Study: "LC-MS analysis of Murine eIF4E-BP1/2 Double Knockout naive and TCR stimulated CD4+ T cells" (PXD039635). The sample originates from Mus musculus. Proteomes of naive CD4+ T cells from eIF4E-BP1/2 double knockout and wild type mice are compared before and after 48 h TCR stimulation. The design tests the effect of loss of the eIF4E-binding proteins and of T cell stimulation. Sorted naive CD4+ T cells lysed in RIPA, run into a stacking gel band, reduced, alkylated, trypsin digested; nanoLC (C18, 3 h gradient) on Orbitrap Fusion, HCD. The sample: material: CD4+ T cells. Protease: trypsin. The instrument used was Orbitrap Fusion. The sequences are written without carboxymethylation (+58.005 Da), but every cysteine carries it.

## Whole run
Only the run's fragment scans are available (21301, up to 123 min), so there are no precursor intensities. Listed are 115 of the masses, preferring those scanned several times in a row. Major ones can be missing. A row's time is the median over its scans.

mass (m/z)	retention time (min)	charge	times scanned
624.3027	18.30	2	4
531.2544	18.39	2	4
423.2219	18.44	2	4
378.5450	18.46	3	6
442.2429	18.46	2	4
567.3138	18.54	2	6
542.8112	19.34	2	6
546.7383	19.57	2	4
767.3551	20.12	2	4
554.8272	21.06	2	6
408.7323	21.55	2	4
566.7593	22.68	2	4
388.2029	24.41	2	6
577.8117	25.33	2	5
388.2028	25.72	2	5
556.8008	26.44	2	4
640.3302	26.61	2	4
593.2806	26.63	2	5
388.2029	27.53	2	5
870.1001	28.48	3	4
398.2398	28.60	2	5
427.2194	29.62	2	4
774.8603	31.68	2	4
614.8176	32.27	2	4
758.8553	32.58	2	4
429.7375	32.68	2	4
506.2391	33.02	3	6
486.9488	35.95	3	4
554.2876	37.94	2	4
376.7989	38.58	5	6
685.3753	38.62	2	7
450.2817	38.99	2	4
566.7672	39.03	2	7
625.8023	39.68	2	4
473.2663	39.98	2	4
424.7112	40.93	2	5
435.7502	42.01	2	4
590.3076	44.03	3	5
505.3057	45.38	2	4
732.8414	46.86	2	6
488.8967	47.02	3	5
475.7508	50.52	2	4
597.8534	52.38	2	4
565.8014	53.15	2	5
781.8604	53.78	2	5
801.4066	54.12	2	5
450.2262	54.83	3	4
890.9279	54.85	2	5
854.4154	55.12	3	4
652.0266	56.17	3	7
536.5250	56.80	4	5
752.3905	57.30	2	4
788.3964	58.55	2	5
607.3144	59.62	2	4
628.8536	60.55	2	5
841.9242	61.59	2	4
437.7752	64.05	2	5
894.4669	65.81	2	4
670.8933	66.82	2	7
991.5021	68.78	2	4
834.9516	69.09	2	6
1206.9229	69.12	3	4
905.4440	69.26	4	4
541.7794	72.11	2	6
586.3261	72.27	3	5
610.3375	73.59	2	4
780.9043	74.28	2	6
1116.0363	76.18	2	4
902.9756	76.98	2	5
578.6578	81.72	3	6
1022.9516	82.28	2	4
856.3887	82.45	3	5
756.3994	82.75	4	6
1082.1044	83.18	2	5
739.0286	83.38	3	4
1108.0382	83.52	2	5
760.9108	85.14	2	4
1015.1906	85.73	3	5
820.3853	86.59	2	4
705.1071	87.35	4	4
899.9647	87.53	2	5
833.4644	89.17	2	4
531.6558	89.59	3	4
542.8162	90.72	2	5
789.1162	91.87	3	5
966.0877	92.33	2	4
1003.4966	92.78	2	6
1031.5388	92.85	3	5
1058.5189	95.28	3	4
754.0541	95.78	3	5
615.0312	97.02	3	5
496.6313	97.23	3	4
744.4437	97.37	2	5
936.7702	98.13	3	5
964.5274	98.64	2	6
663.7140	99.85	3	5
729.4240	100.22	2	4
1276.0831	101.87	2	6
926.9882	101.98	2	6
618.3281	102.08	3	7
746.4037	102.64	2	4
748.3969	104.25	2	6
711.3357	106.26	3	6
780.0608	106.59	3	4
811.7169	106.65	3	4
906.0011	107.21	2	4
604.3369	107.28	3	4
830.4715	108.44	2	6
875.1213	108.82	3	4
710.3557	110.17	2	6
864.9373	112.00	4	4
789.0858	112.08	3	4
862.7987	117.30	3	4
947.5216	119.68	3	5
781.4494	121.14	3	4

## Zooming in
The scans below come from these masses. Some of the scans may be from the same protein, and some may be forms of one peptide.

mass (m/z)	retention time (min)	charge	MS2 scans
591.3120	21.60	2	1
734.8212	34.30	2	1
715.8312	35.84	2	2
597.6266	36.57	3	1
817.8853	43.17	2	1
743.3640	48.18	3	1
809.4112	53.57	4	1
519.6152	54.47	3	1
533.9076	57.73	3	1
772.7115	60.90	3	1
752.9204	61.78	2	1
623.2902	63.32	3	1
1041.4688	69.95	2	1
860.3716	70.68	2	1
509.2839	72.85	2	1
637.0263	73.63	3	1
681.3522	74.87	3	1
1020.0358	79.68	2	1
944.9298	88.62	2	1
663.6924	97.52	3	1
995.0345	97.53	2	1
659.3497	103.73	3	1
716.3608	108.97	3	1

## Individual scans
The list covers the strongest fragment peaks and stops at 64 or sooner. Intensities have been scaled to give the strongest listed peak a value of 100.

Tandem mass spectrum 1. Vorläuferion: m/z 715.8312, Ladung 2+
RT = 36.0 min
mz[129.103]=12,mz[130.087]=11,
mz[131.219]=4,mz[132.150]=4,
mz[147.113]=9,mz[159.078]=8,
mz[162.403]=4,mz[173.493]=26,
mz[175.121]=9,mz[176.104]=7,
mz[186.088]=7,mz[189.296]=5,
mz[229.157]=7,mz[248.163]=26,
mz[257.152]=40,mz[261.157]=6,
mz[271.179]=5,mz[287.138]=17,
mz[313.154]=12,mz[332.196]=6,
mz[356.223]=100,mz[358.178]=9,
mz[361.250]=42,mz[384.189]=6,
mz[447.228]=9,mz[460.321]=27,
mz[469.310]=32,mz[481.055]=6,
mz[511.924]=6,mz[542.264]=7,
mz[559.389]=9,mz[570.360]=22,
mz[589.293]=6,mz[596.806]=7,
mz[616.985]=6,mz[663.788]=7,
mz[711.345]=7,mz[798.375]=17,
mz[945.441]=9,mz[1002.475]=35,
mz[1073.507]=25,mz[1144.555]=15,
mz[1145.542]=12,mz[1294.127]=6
Explained peaks: y1+ 147.113; y2+ 261.157; y3+ 332.196; y4+ 447.228; y6+ 711.345; y7+ 798.375; y8+ 945.441; y9+ 1002.475; y10+ 1073.507; y11+ 1144.555; b2+ 159.078; b3+ 287.138; b4+ 358.178; y1-H2O+ 129.103; y1-NH3+ 130.087
Suggested sequence: TGQAAGFSYTDANK
Confidence in the match: 99%
Close rivals: none

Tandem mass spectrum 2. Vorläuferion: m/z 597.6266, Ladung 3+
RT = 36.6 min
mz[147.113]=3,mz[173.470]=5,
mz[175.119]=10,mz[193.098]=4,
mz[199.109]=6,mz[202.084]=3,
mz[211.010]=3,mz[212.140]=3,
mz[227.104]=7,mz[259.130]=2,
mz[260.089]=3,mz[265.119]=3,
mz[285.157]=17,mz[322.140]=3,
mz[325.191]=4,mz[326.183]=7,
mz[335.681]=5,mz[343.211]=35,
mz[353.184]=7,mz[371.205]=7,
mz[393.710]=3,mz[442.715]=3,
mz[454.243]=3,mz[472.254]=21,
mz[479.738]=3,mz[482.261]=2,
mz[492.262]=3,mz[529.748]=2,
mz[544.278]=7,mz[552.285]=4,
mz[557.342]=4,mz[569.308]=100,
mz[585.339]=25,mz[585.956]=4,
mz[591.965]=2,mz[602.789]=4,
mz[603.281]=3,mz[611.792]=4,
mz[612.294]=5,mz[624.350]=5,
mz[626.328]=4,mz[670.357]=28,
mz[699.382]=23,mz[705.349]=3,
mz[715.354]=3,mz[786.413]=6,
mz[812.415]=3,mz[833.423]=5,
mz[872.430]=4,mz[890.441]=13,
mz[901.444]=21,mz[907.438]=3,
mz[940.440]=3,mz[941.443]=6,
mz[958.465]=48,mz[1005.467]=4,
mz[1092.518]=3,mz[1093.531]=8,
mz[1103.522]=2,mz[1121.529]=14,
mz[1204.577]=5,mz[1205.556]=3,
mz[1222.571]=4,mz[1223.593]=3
Explained peaks: y1+ 175.119; y3+ 343.211; y5+ 569.308; y5++ 285.157; y6+ 670.357; y6++ 335.681; y7+ 833.423; y8+ 890.441; y9+ 1005.467; b3+ 371.205; b4+ 472.254; b5+ 585.339; b6+ 699.382; b7+ 786.413; b7++ 393.710; b8+ 901.444; b9+ 958.465; b9++ 479.738; b10+ 1121.529; b11+ 1222.571; b11++ 611.792; y3-NH3+ 326.183; y5-NH3+ 552.285; y8-H2O+ 872.430; b4-H2O+ 454.243; b8-NH3++ 442.715; b9-NH3+ 941.443; b10-H2O+ 1103.522; b11-H2O+ 1204.577; b11-NH3+ 1205.556; b11-H2O++ 602.789; b11-NH3++ 603.281; a5+ 557.342; a10+ 1093.531; internal TP 199.109; internal NS 202.084; internal PE 227.104; internal SDG 260.089; internal YT 265.119; internal GYT 322.140; b11++ M+1 612.294
Suggested sequence: RVDTLNSDGYTPEPAR
Confidence in the match: 99%
Close rivals: none

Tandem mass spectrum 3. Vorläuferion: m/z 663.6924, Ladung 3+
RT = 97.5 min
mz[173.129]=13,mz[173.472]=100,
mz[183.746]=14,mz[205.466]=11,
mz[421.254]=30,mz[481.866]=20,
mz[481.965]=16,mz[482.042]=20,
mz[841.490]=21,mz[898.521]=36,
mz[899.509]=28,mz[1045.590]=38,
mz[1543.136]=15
Explained peaks: y7+ 841.490; y7++ 421.254; y8+ 898.521; y9+ 1045.590
Suggested sequence: MTNTNLAVVFGPNLLWAK
Confidence in the match: 60%
Close rivals: none

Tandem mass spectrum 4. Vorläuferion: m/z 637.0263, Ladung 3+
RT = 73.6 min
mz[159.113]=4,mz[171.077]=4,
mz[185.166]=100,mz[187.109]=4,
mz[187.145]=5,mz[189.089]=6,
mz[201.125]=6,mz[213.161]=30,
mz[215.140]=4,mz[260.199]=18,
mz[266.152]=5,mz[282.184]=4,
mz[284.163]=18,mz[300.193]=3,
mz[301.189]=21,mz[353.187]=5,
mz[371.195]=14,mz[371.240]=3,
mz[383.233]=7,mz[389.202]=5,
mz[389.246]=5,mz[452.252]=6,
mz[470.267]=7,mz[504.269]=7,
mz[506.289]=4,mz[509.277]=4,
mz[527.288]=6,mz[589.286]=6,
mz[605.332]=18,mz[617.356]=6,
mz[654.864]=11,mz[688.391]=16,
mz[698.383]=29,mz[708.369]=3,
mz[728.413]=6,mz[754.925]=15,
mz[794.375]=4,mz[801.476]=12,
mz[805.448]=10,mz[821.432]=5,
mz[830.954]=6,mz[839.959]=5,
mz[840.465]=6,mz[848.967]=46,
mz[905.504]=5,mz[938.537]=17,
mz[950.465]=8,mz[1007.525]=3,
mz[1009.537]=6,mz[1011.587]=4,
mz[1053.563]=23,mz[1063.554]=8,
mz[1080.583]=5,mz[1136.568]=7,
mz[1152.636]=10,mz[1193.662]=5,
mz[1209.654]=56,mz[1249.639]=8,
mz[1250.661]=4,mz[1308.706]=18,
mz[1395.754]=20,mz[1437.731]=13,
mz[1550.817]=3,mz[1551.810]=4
Explained peaks: y2+ 260.199; y3+ 389.246; y4+ 504.269; y5+ 617.356; y6+ 688.391; y7+ 801.476; y8+ 938.537; y9+ 1053.563; y9++ 527.288; y10+ 1152.636; y11+ 1209.654; y11++ 605.332; y12++ 654.864; y13+ 1395.754; y13++ 698.383; y14++ 754.925; y15++ 805.448; y16++ 848.967; y17++ 905.504; b2+ 213.161; b3+ 300.193; y16-H2O++ 839.959; b3-H2O+ 282.184; b4-H2O+ 383.233; a2+ 185.166; internal SV-CO 159.113; internal ST-H2O 171.077; internal SV 187.109; internal TL-CO 187.145; internal ST 189.089; internal IS 201.125; internal TL 215.140; internal VGVD 371.195; y16-H2O++ M+1 840.465
Suggested sequence: VISTLSVGVDHLALDEIK
Confidence in the match: 99%
Close rivals: none

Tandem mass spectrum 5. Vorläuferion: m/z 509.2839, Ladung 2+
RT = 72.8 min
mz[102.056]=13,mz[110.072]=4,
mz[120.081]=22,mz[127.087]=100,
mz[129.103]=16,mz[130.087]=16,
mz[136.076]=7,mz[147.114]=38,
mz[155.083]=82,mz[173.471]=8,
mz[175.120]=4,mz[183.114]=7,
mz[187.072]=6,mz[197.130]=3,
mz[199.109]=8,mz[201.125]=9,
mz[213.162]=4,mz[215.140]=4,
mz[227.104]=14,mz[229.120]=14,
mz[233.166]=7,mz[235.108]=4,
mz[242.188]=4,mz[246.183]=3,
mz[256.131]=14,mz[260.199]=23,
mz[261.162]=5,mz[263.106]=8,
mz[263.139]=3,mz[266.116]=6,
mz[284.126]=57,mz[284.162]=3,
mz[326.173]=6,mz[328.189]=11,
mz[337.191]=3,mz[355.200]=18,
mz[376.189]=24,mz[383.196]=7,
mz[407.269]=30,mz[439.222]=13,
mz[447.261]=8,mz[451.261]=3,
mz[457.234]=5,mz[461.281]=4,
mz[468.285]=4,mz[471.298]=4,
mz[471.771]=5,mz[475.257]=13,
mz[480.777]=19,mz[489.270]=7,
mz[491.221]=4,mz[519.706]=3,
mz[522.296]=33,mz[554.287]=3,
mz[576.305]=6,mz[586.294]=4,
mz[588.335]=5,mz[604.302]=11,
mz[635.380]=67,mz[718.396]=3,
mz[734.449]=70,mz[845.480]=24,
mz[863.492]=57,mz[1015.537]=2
Explained peaks: y1+ 147.114; y2+ 260.199; y3+ 407.269; y4+ 522.296; y5+ 635.380; y6+ 734.449; y7+ 863.492; y8++ 480.777; b2+ 155.083; b3+ 284.126; b4+ 383.196; y1-H2O+ 129.103; y1-NH3+ 130.087; y2-H2O+ 242.188; y7-H2O+ 845.480; y8-H2O++ 471.771; b3-H2O+ 266.116; a2+ 127.087; a3+ 256.131; a4+ 355.200; internal PE-CO 199.109; internal EV-CO 201.125; internal VL 213.162; internal PE 227.104; internal EV 229.120; internal FI-CO 233.166; internal DF-CO 235.108; internal FI 261.162; internal DF 263.106; internal PEV 326.173; internal VLD 328.189; internal LDF 376.189; internal EVLD 457.234; internal VLDF 475.257; internal PEVLD 554.287; Imm-E 102.056; Imm-F 120.081
Suggested sequence: GPEVLDFIK
Confidence in the match: 99%
Close rivals: none

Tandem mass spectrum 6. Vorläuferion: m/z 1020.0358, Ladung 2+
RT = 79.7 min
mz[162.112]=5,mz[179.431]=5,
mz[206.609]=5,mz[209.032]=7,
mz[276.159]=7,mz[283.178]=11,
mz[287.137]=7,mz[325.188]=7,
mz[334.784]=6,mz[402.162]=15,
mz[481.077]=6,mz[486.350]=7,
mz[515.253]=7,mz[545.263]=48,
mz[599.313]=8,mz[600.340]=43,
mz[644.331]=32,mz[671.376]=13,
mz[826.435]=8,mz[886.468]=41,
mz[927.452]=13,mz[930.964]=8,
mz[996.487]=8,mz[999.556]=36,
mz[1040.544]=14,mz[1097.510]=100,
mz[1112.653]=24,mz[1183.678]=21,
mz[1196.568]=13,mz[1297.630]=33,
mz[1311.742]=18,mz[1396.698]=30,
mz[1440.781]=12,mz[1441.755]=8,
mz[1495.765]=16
Explained peaks: y2+ 276.159; y5+ 600.340; y6+ 671.376; y8+ 886.468; y9+ 999.556; y10+ 1112.653; y11+ 1183.678; y12+ 1311.742; y13+ 1440.781; b6+ 599.313; b9+ 927.452; b10+ 1040.544; internal SQA 287.137; internal PQV 325.188
Suggested sequence: LEGDALEQAIISQAPQVEK
Confidence in the match: 99%
Close rivals: none

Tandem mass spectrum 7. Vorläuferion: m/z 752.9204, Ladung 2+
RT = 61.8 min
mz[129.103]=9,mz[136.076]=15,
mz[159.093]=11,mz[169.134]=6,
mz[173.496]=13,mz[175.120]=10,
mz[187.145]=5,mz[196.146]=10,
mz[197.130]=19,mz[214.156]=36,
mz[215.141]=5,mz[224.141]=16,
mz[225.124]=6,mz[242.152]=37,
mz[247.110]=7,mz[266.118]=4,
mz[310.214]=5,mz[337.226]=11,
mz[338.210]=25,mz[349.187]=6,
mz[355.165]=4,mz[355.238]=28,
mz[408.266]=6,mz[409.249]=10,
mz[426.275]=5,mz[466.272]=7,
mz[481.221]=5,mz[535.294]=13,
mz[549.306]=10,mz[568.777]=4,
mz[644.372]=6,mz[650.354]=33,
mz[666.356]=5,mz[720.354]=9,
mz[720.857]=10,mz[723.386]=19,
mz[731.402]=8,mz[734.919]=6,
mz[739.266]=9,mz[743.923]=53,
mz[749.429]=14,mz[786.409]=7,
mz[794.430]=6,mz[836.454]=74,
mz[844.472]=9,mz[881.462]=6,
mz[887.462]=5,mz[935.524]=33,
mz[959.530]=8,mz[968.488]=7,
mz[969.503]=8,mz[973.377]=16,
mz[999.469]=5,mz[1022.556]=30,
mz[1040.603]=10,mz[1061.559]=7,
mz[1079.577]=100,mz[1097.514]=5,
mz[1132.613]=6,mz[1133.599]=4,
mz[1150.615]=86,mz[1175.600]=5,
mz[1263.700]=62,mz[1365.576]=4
Explained peaks: y1+ 175.120; y3+ 349.187; y5+ 549.306; y6+ 650.354; y7+ 749.429; y8+ 836.454; y9+ 935.524; y10+ 1022.556; y11+ 1079.577; y12+ 1150.615; y13+ 1263.700; b2+ 242.152; b3+ 355.238; b4+ 426.275; y11-H2O+ 1061.559; y12-H2O+ 1132.613; y12-NH3+ 1133.599; b2-H2O+ 224.141; b2-NH3+ 225.124; b3-H2O+ 337.226; b3-NH3+ 338.210; b4-H2O+ 408.266; b4-NH3+ 409.249; b5-NH3+ 466.272; a2+ 214.156; precursor-H2O++ 743.923
Suggested sequence: QLLAGSVSVTSLSSR
Confidence in the match: 99%
Close rivals: none

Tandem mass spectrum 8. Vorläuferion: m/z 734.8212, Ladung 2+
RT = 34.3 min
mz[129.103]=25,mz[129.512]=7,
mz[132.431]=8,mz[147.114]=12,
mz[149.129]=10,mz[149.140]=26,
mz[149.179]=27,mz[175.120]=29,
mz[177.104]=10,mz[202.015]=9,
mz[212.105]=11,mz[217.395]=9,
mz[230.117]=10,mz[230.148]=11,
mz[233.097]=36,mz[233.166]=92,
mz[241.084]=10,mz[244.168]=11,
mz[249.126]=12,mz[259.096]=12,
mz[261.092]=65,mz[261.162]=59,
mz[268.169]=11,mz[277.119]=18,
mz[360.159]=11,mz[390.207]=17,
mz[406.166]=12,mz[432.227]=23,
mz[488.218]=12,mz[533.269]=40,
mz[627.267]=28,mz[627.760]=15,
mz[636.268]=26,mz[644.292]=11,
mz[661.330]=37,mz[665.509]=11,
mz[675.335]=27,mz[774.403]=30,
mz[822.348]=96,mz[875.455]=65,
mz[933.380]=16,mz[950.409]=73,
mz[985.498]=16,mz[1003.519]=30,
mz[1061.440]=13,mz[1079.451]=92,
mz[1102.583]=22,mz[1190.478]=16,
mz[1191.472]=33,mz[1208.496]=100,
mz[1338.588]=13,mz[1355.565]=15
Explained peaks: y1+ 175.120; y3+ 432.227; y4+ 533.269; y5+ 661.330; y6+ 822.348; y7+ 950.409; y8+ 1079.451; y9+ 1208.496; y10+ 1355.565; b2+ 261.162; b3+ 390.207; y7-NH3+ 933.380; y8-H2O+ 1061.440; y9-H2O+ 1190.478; y9-NH3+ 1191.472; a2+ 233.166; internal QT-H2O 212.105; internal QT 230.117; internal EE-H2O 241.084; internal FE-CO 249.126; internal EE 259.096; internal FE 277.119; internal FEE 406.166
Suggested sequence: IFEEQCQTQER
Confidence in the match: 99%
Close rivals: none

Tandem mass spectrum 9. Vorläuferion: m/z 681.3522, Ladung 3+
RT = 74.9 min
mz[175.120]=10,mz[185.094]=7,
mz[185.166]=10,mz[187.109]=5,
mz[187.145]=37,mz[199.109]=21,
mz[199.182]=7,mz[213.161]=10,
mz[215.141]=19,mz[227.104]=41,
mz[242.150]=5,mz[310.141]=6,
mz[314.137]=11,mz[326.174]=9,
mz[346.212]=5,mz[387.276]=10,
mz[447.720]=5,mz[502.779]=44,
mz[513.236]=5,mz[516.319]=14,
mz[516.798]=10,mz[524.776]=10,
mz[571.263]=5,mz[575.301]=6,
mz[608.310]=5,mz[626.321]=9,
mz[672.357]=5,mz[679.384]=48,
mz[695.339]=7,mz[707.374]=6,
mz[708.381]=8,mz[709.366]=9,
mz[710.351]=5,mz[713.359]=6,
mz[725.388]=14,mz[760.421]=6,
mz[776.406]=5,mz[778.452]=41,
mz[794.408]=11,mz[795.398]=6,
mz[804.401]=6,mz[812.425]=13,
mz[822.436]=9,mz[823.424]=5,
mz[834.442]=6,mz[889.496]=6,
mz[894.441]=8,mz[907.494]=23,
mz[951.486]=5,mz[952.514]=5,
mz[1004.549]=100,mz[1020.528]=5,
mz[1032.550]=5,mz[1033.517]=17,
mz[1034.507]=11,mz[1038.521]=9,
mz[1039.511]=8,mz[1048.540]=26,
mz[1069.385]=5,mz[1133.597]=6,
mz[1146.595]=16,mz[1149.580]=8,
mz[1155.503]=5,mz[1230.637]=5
Explained peaks: y1+ 175.120; y3+ 387.276; y4+ 516.319; y5+ 679.384; y6+ 778.452; y7+ 907.494; y8+ 1004.549; y8++ 502.779; y9+ 1133.597; y10+ 1230.637; b5+ 513.236; b6+ 626.321; b7+ 725.388; b8+ 812.425; b10+ 1038.521; y7-H2O+ 889.496; b6-H2O+ 608.310; b7-H2O+ 707.374; b8-H2O+ 794.408; b8-NH3+ 795.398; internal SP 185.094; internal LV-CO 185.166; internal VS 187.109; internal PT 199.109; internal LV 213.161; internal PE 227.104; internal QL 242.150; internal SPE 314.137; internal PEV 326.174
Suggested sequence: GPTEQLVSPEPEVYEIVR
Confidence in the match: 99%
Close rivals: none

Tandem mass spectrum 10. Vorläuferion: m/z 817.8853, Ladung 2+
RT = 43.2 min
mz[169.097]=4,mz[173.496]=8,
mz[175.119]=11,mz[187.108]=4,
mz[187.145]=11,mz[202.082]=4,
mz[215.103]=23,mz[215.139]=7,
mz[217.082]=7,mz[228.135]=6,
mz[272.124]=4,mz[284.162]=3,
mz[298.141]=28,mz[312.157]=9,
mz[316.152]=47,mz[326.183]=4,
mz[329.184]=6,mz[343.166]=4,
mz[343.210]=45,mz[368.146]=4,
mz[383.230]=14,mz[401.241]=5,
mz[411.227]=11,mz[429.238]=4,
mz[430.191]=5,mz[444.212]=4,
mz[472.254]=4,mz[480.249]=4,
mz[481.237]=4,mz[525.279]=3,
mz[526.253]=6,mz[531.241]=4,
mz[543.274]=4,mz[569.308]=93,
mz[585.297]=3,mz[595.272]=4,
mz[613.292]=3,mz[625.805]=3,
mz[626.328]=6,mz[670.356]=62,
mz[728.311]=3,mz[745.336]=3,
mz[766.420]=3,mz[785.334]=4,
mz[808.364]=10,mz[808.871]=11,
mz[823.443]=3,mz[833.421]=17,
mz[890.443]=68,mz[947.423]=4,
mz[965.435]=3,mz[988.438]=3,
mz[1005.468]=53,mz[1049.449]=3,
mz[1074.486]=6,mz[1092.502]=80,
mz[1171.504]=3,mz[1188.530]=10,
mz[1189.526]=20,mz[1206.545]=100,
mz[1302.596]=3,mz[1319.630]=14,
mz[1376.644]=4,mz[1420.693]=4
Relative to scan 2, the neutral mass is about 156.10 Da lighter. The peaks in common include scan 2's y1+, y3+, y5+, y6+, y7+, y8+ and y9+. Shifted by that mass: that scan's b3+ to 215.103 (b2+ here), b4+ to 316.152 (b3+ here), b5+ to 429.238 (b4+ here), b8+ to 745.336 (b7+ here), b10+ to 965.435 (b9+ here).
Explained peaks: y1+ 175.119; y3+ 343.210; y4+ 472.254; y5+ 569.308; y6+ 670.356; y7+ 833.421; y8+ 890.443; y9+ 1005.468; y10+ 1092.502; y11+ 1206.545; y12+ 1319.630; b2+ 215.103; b3+ 316.152; b4+ 429.238; b7+ 745.336; b9+ 965.435; y3-NH3+ 326.183; y9-NH3+ 988.438; y10-H2O+ 1074.486; y11-H2O+ 1188.530; y11-NH3+ 1189.526; y12-NH3+ 1302.596; b3-H2O+ 298.141; b4-H2O+ 411.227; b5-NH3+ 526.253; b6-NH3+ 613.292; b7-NH3+ 728.311; b8-NH3+ 785.334; b9-H2O+ 947.423; b10-NH3+ 1049.449; a2+ 187.108; a4+ 401.241; internal PA 169.097; internal TL-CO 187.145; internal NS 202.082; internal TL 215.139; internal DT 217.082; internal LN 228.135; internal TLN 329.184; internal DTLN 444.212
Suggested sequence: VDTLNSDGYTPEPAR
Confidence in the match: 99%
Close rivals: none

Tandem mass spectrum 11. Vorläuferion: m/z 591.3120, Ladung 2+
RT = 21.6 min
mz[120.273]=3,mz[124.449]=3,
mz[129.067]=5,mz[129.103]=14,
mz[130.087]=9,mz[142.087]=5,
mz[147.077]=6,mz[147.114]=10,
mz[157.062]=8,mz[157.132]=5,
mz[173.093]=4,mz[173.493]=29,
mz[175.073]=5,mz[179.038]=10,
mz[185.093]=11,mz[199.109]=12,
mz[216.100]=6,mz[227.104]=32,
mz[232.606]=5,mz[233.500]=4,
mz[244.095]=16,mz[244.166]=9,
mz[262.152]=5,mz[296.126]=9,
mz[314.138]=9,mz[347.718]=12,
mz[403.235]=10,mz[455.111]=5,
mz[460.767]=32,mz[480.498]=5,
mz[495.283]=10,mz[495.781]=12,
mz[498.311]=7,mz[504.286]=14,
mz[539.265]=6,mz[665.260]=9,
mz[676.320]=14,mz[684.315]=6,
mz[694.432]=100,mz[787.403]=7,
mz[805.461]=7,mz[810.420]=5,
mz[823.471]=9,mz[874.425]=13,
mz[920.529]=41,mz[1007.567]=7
Explained peaks: y1+ 147.114; y4+ 498.311; y6+ 694.432; y6++ 347.718; y7+ 823.471; y8+ 920.529; y8++ 460.767; y9+ 1007.567; y9++ 504.286; b2+ 175.073; b7+ 684.315; y1-H2O+ 129.103; y1-NH3+ 130.087; y7-H2O+ 805.461; y7-H2O++ 403.235; y9-H2O++ 495.283; b2-H2O+ 157.062; b3-H2O+ 244.095; a2+ 147.077; internal SP 185.093; internal PE-CO 199.109; internal PE 227.104; internal SPE-H2O 296.126; internal SPE 314.138; y9-H2O++ M+1 495.781
Suggested sequence: SSSPEPVTHLK
Confidence in the match: 99%
Close rivals: none

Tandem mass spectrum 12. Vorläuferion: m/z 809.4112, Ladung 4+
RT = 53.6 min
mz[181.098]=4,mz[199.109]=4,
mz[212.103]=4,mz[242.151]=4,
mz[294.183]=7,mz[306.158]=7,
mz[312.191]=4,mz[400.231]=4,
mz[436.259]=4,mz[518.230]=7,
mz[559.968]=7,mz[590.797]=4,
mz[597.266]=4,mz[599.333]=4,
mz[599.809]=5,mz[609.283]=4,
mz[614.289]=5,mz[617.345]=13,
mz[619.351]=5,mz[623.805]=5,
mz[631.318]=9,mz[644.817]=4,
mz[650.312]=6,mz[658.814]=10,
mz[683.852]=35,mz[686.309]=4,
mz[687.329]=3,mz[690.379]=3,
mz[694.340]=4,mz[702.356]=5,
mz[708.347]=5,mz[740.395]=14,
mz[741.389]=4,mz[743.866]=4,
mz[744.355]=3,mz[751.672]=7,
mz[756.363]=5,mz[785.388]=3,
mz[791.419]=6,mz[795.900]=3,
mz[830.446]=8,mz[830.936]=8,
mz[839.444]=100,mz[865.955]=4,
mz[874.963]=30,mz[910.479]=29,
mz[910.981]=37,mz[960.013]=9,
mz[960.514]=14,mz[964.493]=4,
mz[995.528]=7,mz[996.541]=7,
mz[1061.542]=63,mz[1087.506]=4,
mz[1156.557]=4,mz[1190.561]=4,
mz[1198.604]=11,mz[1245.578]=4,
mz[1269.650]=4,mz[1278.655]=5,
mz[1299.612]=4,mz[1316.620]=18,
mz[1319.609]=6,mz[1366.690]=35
Explained peaks: y3+ 400.231; y8+ 964.493; y9+ 1061.542; y10+ 1198.604; y10++ 599.809; y11+ 1269.650; y12+ 1366.690; y12++ 683.852; y13++ 740.395; y15++ 839.444; y15+++ 559.968; y16++ 874.963; y17++ 910.479; y18++ 960.013; y19++ 995.528; b5+ 631.318; b10+ 1087.506; b12+ 1245.578; b13+ 1316.620; b13++ 658.814; b14++ 708.347; b15++ 743.866; y10-H2O++ 590.797; y15-H2O++ 830.446; y15-NH3++ 830.936; y16-H2O++ 865.955; b5-NH3+ 614.289; b13-NH3+ 1299.612; internal PT-H2O 181.098; internal PT 199.109; internal PN 212.103; internal AAV 242.151; internal PTL-H2O 294.183; internal PAH 306.158; internal PTL 312.191; internal KEVC 518.230; internal PTLPAH 617.345; y17++ M+1 910.981; y18++ M+1 960.514
Suggested sequence: LKEVCPNSSASAAVAAPTLPAHPSTFTQPQR
Confidence in the match: 90%
Close rivals: none

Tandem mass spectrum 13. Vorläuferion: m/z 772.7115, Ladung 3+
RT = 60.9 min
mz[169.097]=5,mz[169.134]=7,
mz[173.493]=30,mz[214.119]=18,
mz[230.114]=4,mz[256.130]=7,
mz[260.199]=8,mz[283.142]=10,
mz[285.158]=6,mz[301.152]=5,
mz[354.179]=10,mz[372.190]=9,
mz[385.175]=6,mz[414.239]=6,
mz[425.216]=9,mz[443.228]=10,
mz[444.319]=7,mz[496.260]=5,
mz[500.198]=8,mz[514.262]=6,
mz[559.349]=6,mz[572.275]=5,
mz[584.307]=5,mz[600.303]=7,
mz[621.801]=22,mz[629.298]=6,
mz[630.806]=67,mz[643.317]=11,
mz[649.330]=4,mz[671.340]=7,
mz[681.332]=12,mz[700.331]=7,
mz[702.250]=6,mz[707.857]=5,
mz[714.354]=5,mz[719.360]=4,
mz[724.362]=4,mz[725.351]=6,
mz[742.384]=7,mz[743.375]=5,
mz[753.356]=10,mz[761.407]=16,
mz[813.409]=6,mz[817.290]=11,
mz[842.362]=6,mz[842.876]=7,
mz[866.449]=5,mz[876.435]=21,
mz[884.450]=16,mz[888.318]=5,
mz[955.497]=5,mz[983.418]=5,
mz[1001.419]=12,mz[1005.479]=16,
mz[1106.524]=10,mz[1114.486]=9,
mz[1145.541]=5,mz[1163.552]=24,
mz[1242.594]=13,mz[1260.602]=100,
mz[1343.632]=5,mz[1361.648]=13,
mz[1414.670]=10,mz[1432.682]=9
Explained peaks: y2+ 260.199; y4+ 444.319; y5+ 559.349; y7+ 761.407; y8+ 876.435; y9+ 1005.479; y10+ 1106.524; y11+ 1163.552; y12+ 1260.602; y12++ 630.806; y13+ 1361.648; y13++ 681.332; y14+ 1432.682; b3+ 214.119; b4+ 285.158; b5+ 372.190; b6+ 443.228; b7+ 514.262; b8+ 643.317; b9+ 714.354; b11+ 884.450; b12+ 955.497; y11-H2O+ 1145.541; y12-H2O+ 1242.594; y12-H2O++ 621.801; y13-H2O+ 1343.632; y14-H2O+ 1414.670; b5-H2O+ 354.179; b6-H2O+ 425.216; b7-H2O+ 496.260; b10-H2O+ 753.356; b11-H2O+ 866.449; internal AAS 230.114; internal TPG 256.130; internal AAAS 301.152; internal PGTE 385.175; internal PGTED 500.198
Suggested sequence: AAAASAAEAGIATPGTEDSDDALLK
Confidence in the match: 99%
Close rivals: none

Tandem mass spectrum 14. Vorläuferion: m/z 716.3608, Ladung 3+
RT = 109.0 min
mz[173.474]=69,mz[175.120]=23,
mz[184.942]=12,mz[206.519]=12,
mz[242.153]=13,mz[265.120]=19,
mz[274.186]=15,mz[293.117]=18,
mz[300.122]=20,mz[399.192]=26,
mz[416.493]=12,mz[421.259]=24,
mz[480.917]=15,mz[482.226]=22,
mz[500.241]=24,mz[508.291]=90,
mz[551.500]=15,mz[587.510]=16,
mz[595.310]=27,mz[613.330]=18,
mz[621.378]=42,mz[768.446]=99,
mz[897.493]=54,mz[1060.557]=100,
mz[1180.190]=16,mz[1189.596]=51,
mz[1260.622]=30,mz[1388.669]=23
Explained peaks: y1+ 175.120; y2+ 274.186; y3+ 421.259; y4+ 508.291; y5+ 621.378; y6+ 768.446; y7+ 897.493; y8+ 1060.557; y9+ 1189.596; y9++ 595.310; y10+ 1260.622; b3-H2O+ 300.122; b4-H2O+ 399.192; b5-H2O+ 500.241; b6-H2O+ 613.330; internal LQ 242.153; internal EY-CO 265.120; internal EY 293.117
Suggested sequence: ESTVTLQQAEYEFLSFVR
Confidence in the match: 99%
Close rivals: none

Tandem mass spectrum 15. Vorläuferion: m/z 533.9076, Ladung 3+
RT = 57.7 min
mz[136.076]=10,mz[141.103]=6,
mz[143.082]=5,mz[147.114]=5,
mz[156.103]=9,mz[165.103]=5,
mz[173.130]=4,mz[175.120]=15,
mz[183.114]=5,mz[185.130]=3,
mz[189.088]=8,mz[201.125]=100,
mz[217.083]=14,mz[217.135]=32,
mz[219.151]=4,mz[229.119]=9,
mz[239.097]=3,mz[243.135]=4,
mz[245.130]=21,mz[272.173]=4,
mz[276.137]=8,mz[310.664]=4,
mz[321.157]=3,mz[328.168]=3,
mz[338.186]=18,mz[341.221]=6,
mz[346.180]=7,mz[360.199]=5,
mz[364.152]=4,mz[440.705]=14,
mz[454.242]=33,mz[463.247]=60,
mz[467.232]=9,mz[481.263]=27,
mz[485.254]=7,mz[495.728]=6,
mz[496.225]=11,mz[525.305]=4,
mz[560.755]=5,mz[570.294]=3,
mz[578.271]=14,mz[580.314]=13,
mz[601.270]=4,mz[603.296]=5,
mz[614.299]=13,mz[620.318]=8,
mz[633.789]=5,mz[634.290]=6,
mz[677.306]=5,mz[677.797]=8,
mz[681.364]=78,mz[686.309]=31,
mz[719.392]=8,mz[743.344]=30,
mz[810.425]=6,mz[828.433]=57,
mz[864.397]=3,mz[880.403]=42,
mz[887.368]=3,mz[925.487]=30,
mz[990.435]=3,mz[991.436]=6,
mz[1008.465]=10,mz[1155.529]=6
Explained peaks: y1+ 175.120; y2+ 338.186; y3+ 485.254; y4+ 614.299; y5+ 743.344; y6+ 880.403; y6++ 440.705; y7+ 1008.465; y8+ 1155.529; y8++ 578.271; y10++ 686.309; b2+ 229.119; y2-NH3+ 321.157; y7-NH3+ 991.436; y7-H2O++ 495.728; y7-NH3++ 496.225; y9-H2O++ 633.789; y10-H2O++ 677.306; y10-NH3++ 677.797; a2+ 201.125; internal SE-CO 189.088; internal SE 217.083; internal FQ 276.137; internal SEF 364.152; Imm-Y 136.076; y9-H2O++ M+1 634.290
Suggested sequence: DISEFQHEEFYR
Confidence in the match: 99%
Close rivals: none
Probable second peptide in the scan: AAPFTLEYR, 2+, precursor 534.28. Ions: b2+ 143.082; y3+ 467.232; y4+ 580.314; y5+ 681.364; y6+ 828.433; y7+ 925.487

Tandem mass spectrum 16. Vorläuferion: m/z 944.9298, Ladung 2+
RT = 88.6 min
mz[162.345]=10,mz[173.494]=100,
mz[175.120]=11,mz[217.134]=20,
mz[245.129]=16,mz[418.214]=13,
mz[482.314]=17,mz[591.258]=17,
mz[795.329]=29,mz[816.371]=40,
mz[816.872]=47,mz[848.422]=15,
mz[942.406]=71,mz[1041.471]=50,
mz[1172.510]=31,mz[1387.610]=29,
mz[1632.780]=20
Explained peaks: y1+ 175.120; y3+ 418.214; y6+ 795.329; y7+ 942.406; y8+ 1041.471; y9+ 1172.510; y11+ 1387.610; y13++ 816.371; internal PF-CO 217.134; internal PF 245.129; y13++ M+1 816.872
Suggested sequence: TGVPFSQMVFFDDENR
Confidence in the match: 90%
Close rivals: none

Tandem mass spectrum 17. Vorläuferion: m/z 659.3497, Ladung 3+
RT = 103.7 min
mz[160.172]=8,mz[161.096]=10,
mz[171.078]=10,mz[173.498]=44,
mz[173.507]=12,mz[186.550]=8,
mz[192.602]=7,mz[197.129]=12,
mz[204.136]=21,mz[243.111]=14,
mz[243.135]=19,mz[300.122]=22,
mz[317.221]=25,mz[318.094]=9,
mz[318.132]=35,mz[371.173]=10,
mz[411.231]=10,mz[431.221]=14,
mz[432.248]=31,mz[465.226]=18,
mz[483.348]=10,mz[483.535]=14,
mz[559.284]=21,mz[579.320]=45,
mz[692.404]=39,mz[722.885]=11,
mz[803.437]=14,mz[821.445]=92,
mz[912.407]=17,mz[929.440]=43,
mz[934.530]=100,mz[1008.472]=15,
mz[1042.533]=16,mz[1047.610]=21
Explained peaks: y2+ 204.136; y3+ 317.221; y4+ 432.248; y5+ 579.320; y6+ 692.404; y7+ 821.445; y7++ 411.231; y8+ 934.530; y9+ 1047.610; b3+ 318.132; b4+ 431.221; b5+ 559.284; b9+ 929.440; b10+ 1042.533; y7-H2O+ 803.437; b2-H2O+ 171.078; b3-H2O+ 300.122; b9-NH3+ 912.407; a2+ 161.096; internal NQ 243.111; internal EI 243.135; internal QGAN 371.173
Suggested sequence: TSEIQGANQLLELFDLGK
Confidence in the match: 99%
Close rivals: none

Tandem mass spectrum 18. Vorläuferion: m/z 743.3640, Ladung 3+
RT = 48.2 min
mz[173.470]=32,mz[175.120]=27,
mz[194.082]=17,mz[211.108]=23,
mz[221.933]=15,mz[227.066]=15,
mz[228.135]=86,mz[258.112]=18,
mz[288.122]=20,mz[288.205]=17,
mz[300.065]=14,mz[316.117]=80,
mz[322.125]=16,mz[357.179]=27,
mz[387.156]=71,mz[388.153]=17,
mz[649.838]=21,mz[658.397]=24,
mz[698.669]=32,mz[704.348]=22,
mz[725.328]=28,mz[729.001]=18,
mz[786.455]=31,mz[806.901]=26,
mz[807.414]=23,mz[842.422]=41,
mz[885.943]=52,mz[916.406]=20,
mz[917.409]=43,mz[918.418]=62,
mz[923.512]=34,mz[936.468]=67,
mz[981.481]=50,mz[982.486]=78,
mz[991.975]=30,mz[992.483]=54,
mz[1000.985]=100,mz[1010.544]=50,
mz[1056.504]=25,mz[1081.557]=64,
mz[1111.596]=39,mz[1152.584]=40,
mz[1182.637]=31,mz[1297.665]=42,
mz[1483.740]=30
Explained peaks: y1+ 175.120; y2+ 288.205; y5+ 658.397; y6+ 786.455; y7+ 923.512; y8+ 1010.544; y9+ 1111.596; y10+ 1182.637; y11+ 1297.665; y14++ 806.901; y15++ 842.422; y16++ 885.943; y17++ 936.468; y18++ 1000.985; b2+ 228.135; b3+ 357.179; y18-H2O++ 991.975; y18-NH3++ 992.483; y19-NH3++ 1056.504; b2-NH3+ 211.108; internal QE 258.112; internal SAE 288.122
Suggested sequence: VQETSAESVDATSHQLQELR
Confidence in the match: 99%
Close rivals: none

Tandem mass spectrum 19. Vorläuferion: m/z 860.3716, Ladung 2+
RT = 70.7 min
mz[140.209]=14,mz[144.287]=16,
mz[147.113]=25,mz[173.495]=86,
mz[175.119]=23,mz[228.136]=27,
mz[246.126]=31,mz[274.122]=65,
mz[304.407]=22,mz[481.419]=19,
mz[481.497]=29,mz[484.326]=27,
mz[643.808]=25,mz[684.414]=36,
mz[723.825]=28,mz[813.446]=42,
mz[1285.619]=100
Explained peaks: y1+ 175.119; y4+ 484.326; y6+ 684.414; y7+ 813.446; y11+ 1285.619; y12++ 723.825; b2+ 274.122; a2+ 246.126
Suggested sequence: SWCPDCVEAEPVIR
Confidence in the match: 90%
Close rivals: none

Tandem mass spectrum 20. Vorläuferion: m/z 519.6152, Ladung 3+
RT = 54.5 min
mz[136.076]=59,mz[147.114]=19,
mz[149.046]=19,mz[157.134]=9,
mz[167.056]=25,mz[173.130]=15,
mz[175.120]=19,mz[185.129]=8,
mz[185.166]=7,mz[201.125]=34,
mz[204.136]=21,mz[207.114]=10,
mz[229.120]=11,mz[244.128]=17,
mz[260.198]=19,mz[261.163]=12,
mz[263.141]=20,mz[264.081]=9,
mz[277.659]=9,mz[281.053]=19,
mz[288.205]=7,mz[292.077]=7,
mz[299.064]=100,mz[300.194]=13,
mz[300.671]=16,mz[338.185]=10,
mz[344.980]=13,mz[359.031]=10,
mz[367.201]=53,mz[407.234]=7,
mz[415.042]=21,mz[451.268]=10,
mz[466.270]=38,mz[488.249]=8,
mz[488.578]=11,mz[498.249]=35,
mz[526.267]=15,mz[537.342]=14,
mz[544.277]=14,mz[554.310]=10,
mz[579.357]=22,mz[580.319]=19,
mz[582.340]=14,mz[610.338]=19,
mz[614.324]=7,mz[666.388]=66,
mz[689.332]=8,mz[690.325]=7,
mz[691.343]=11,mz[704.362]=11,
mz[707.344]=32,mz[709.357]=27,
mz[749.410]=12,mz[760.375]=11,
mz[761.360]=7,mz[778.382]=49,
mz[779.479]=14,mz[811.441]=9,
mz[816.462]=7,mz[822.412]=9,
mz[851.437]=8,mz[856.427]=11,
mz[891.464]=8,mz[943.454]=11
Explained peaks: y1+ 147.114; y2+ 204.136; y3+ 367.201; y4+ 466.270; y5+ 579.357; y6+ 666.388; y7+ 779.479; b5+ 544.277; b6+ 707.344; b7+ 778.382; b8+ 891.464; b5-H2O+ 526.267; b6-H2O+ 689.332; b6-NH3+ 690.325; b7-H2O+ 760.375; b7-NH3+ 761.360; internal SLV 300.194; Imm-Y 136.076
Suggested sequence: KEQGTYALSLVYGK
Confidence in the match: 99%
Close rivals: none

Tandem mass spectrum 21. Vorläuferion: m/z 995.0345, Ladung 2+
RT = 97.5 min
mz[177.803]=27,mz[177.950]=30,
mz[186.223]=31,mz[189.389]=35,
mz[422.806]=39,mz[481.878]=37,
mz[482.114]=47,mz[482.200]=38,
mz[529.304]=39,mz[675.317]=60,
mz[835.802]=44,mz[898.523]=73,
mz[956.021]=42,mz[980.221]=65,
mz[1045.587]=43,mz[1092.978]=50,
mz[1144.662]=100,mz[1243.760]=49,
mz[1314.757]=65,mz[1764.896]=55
Explained peaks: y8+ 898.523; y9+ 1045.587; y10+ 1144.662; y12+ 1314.757; b6+ 675.317
Suggested sequence: MTNTNLAVVFGPNLLWAK
Confidence in the match: 60%
Close rivals: none

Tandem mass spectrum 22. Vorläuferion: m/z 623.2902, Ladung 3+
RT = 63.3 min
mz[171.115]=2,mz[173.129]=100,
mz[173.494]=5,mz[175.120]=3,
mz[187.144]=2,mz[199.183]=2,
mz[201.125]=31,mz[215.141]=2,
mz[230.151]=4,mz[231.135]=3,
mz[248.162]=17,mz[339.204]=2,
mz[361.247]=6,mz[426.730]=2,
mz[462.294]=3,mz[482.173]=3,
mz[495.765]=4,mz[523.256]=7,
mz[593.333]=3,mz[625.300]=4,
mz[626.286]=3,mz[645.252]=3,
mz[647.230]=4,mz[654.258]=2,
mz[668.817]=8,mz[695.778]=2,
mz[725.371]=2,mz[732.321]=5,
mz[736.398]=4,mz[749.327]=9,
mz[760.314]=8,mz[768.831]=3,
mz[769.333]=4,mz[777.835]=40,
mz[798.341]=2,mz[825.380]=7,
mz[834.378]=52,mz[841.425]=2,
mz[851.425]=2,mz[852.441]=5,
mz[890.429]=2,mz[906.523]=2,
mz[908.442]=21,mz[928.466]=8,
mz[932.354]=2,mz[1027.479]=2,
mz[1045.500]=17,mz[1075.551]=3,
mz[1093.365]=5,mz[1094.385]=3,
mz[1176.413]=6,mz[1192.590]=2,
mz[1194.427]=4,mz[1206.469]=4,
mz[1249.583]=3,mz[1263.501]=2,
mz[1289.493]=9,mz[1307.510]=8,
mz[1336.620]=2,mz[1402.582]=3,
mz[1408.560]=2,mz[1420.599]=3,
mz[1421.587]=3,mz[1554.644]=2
Explained peaks: y2+ 248.162; y3+ 361.247; y4+ 462.294; y6+ 736.398; y7+ 851.425; y8+ 908.442; y9+ 1045.500; y9++ 523.256; y11+ 1249.583; y11++ 625.300; y12+ 1336.620; y12++ 668.817; y13++ 749.327; y14++ 777.835; y15++ 834.378; b2+ 201.125; y2-H2O+ 230.151; y2-NH3+ 231.135; y8-H2O+ 890.429; y14-H2O++ 768.831; y15-H2O++ 825.380; a2+ 173.129; internal IG 171.115; internal LT-CO 187.144; internal LT 215.141; y14-H2O++ M+1 769.333
Suggested sequence: TVIGCSGFHGDCLTLTK
Confidence in the match: 99%
Close rivals: none

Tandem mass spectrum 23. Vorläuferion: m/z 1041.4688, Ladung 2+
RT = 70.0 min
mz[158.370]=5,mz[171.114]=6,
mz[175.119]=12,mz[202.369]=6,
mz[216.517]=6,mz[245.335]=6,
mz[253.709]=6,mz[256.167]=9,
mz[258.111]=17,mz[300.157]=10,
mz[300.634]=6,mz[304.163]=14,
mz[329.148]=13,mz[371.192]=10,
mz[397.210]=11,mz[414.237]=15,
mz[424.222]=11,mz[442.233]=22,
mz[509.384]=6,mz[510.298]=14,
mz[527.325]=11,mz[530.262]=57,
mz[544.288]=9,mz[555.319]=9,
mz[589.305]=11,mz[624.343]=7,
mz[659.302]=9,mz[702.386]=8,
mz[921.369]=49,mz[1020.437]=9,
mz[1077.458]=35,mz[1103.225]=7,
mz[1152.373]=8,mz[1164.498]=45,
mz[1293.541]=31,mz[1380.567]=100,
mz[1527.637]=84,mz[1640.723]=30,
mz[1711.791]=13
Explained peaks: y1+ 175.119; y2+ 304.163; y4+ 530.262; y5+ 659.302; y7+ 921.369; y8+ 1020.437; y9+ 1077.458; y10+ 1164.498; y11+ 1293.541; y12+ 1380.567; y13+ 1527.637; y14+ 1640.723; b2+ 171.114; b3+ 300.157; b4+ 371.192; b5+ 442.233; b6+ 555.319; b7+ 702.386; b5-H2O+ 424.222; a5+ 414.237; a6+ 527.325; internal AAL 256.167; internal GEA 258.111; internal GEAA 329.148
Suggested sequence: LGEAALFSESGVCTEPEER
Confidence in the match: 99%
Close rivals: none

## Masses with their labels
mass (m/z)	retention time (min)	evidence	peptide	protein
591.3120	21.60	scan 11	SSSPEPVTHLK	Arhgap1
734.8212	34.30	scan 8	IFEEQCQTQER	Pik3r1
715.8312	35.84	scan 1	TGQAAGFSYTDANK	Cycs
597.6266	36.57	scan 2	RVDTLNSDGYTPEPAR	Zap70
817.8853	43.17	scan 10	VDTLNSDGYTPEPAR	Zap70
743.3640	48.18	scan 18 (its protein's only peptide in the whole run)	VQETSAESVDATSHQLQELR	Morc3 (rests on one peptide)
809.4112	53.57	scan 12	LKEVCPNSSASAAVAAPTLPAHPSTFTQPQR	Zap70
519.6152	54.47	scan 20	KEQGTYALSLVYGK	Zap70
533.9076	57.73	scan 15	DISEFQHEEFYR	Trap1
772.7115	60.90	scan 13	AAAASAAEAGIATPGTEDSDDALLK	Psmd4
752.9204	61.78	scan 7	QLLAGSVSVTSLSSR	Uncharacterized protein FLJ45252 homolog (Q6PIU9)
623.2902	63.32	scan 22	TVIGCSGFHGDCLTLTK	Psmb1
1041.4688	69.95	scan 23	LGEAALFSESGVCTEPEER	Uncharacterized protein FLJ45252 homolog (Q6PIU9)
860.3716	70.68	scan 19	SWCPDCVEAEPVIR	Txndc17
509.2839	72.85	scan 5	GPEVLDFIK	Zap70
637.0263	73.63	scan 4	VISTLSVGVDHLALDEIK	Grhpr
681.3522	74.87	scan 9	GPTEQLVSPEPEVYEIVR	Ppm1b
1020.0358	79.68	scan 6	LEGDALEQAIISQAPQVEK	Zap70
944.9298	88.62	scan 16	TGVPFSQMVFFDDENR	Mdp1
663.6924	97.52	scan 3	MTNTNLAVVFGPNLLWAK (uncertain)	Arhgap1, if the peptide is right
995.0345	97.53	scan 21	MTNTNLAVVFGPNLLWAK (uncertain)	Arhgap1, if the peptide is right
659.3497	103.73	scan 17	TSEIQGANQLLELFDLGK	Mdp1
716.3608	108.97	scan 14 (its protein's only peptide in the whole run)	ESTVTLQQAEYEFLSFVR	Rexo2 (rests on one peptide)

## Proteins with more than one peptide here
- Scans 2, 5, 6, 10, 12 and 20: 6 peptides of Tyrosine-protein kinase ZAP-70 (Zap70, P43404). These scans cover residues 133-151, 193-206, 250-296 and 544-552 of its 618 residues.
- Scans 7 and 23: 2 peptides of Uncharacterized protein FLJ45252 homolog (Q6PIU9). These scans cover residues 80-98 and 316-330 of its 354 residues.
- Scans 16 and 17: 2 peptides of Magnesium-dependent phosphatase 1 (Mdp1, Q9D967). These scans cover residues 71-88 and 111-126 of its 164 residues.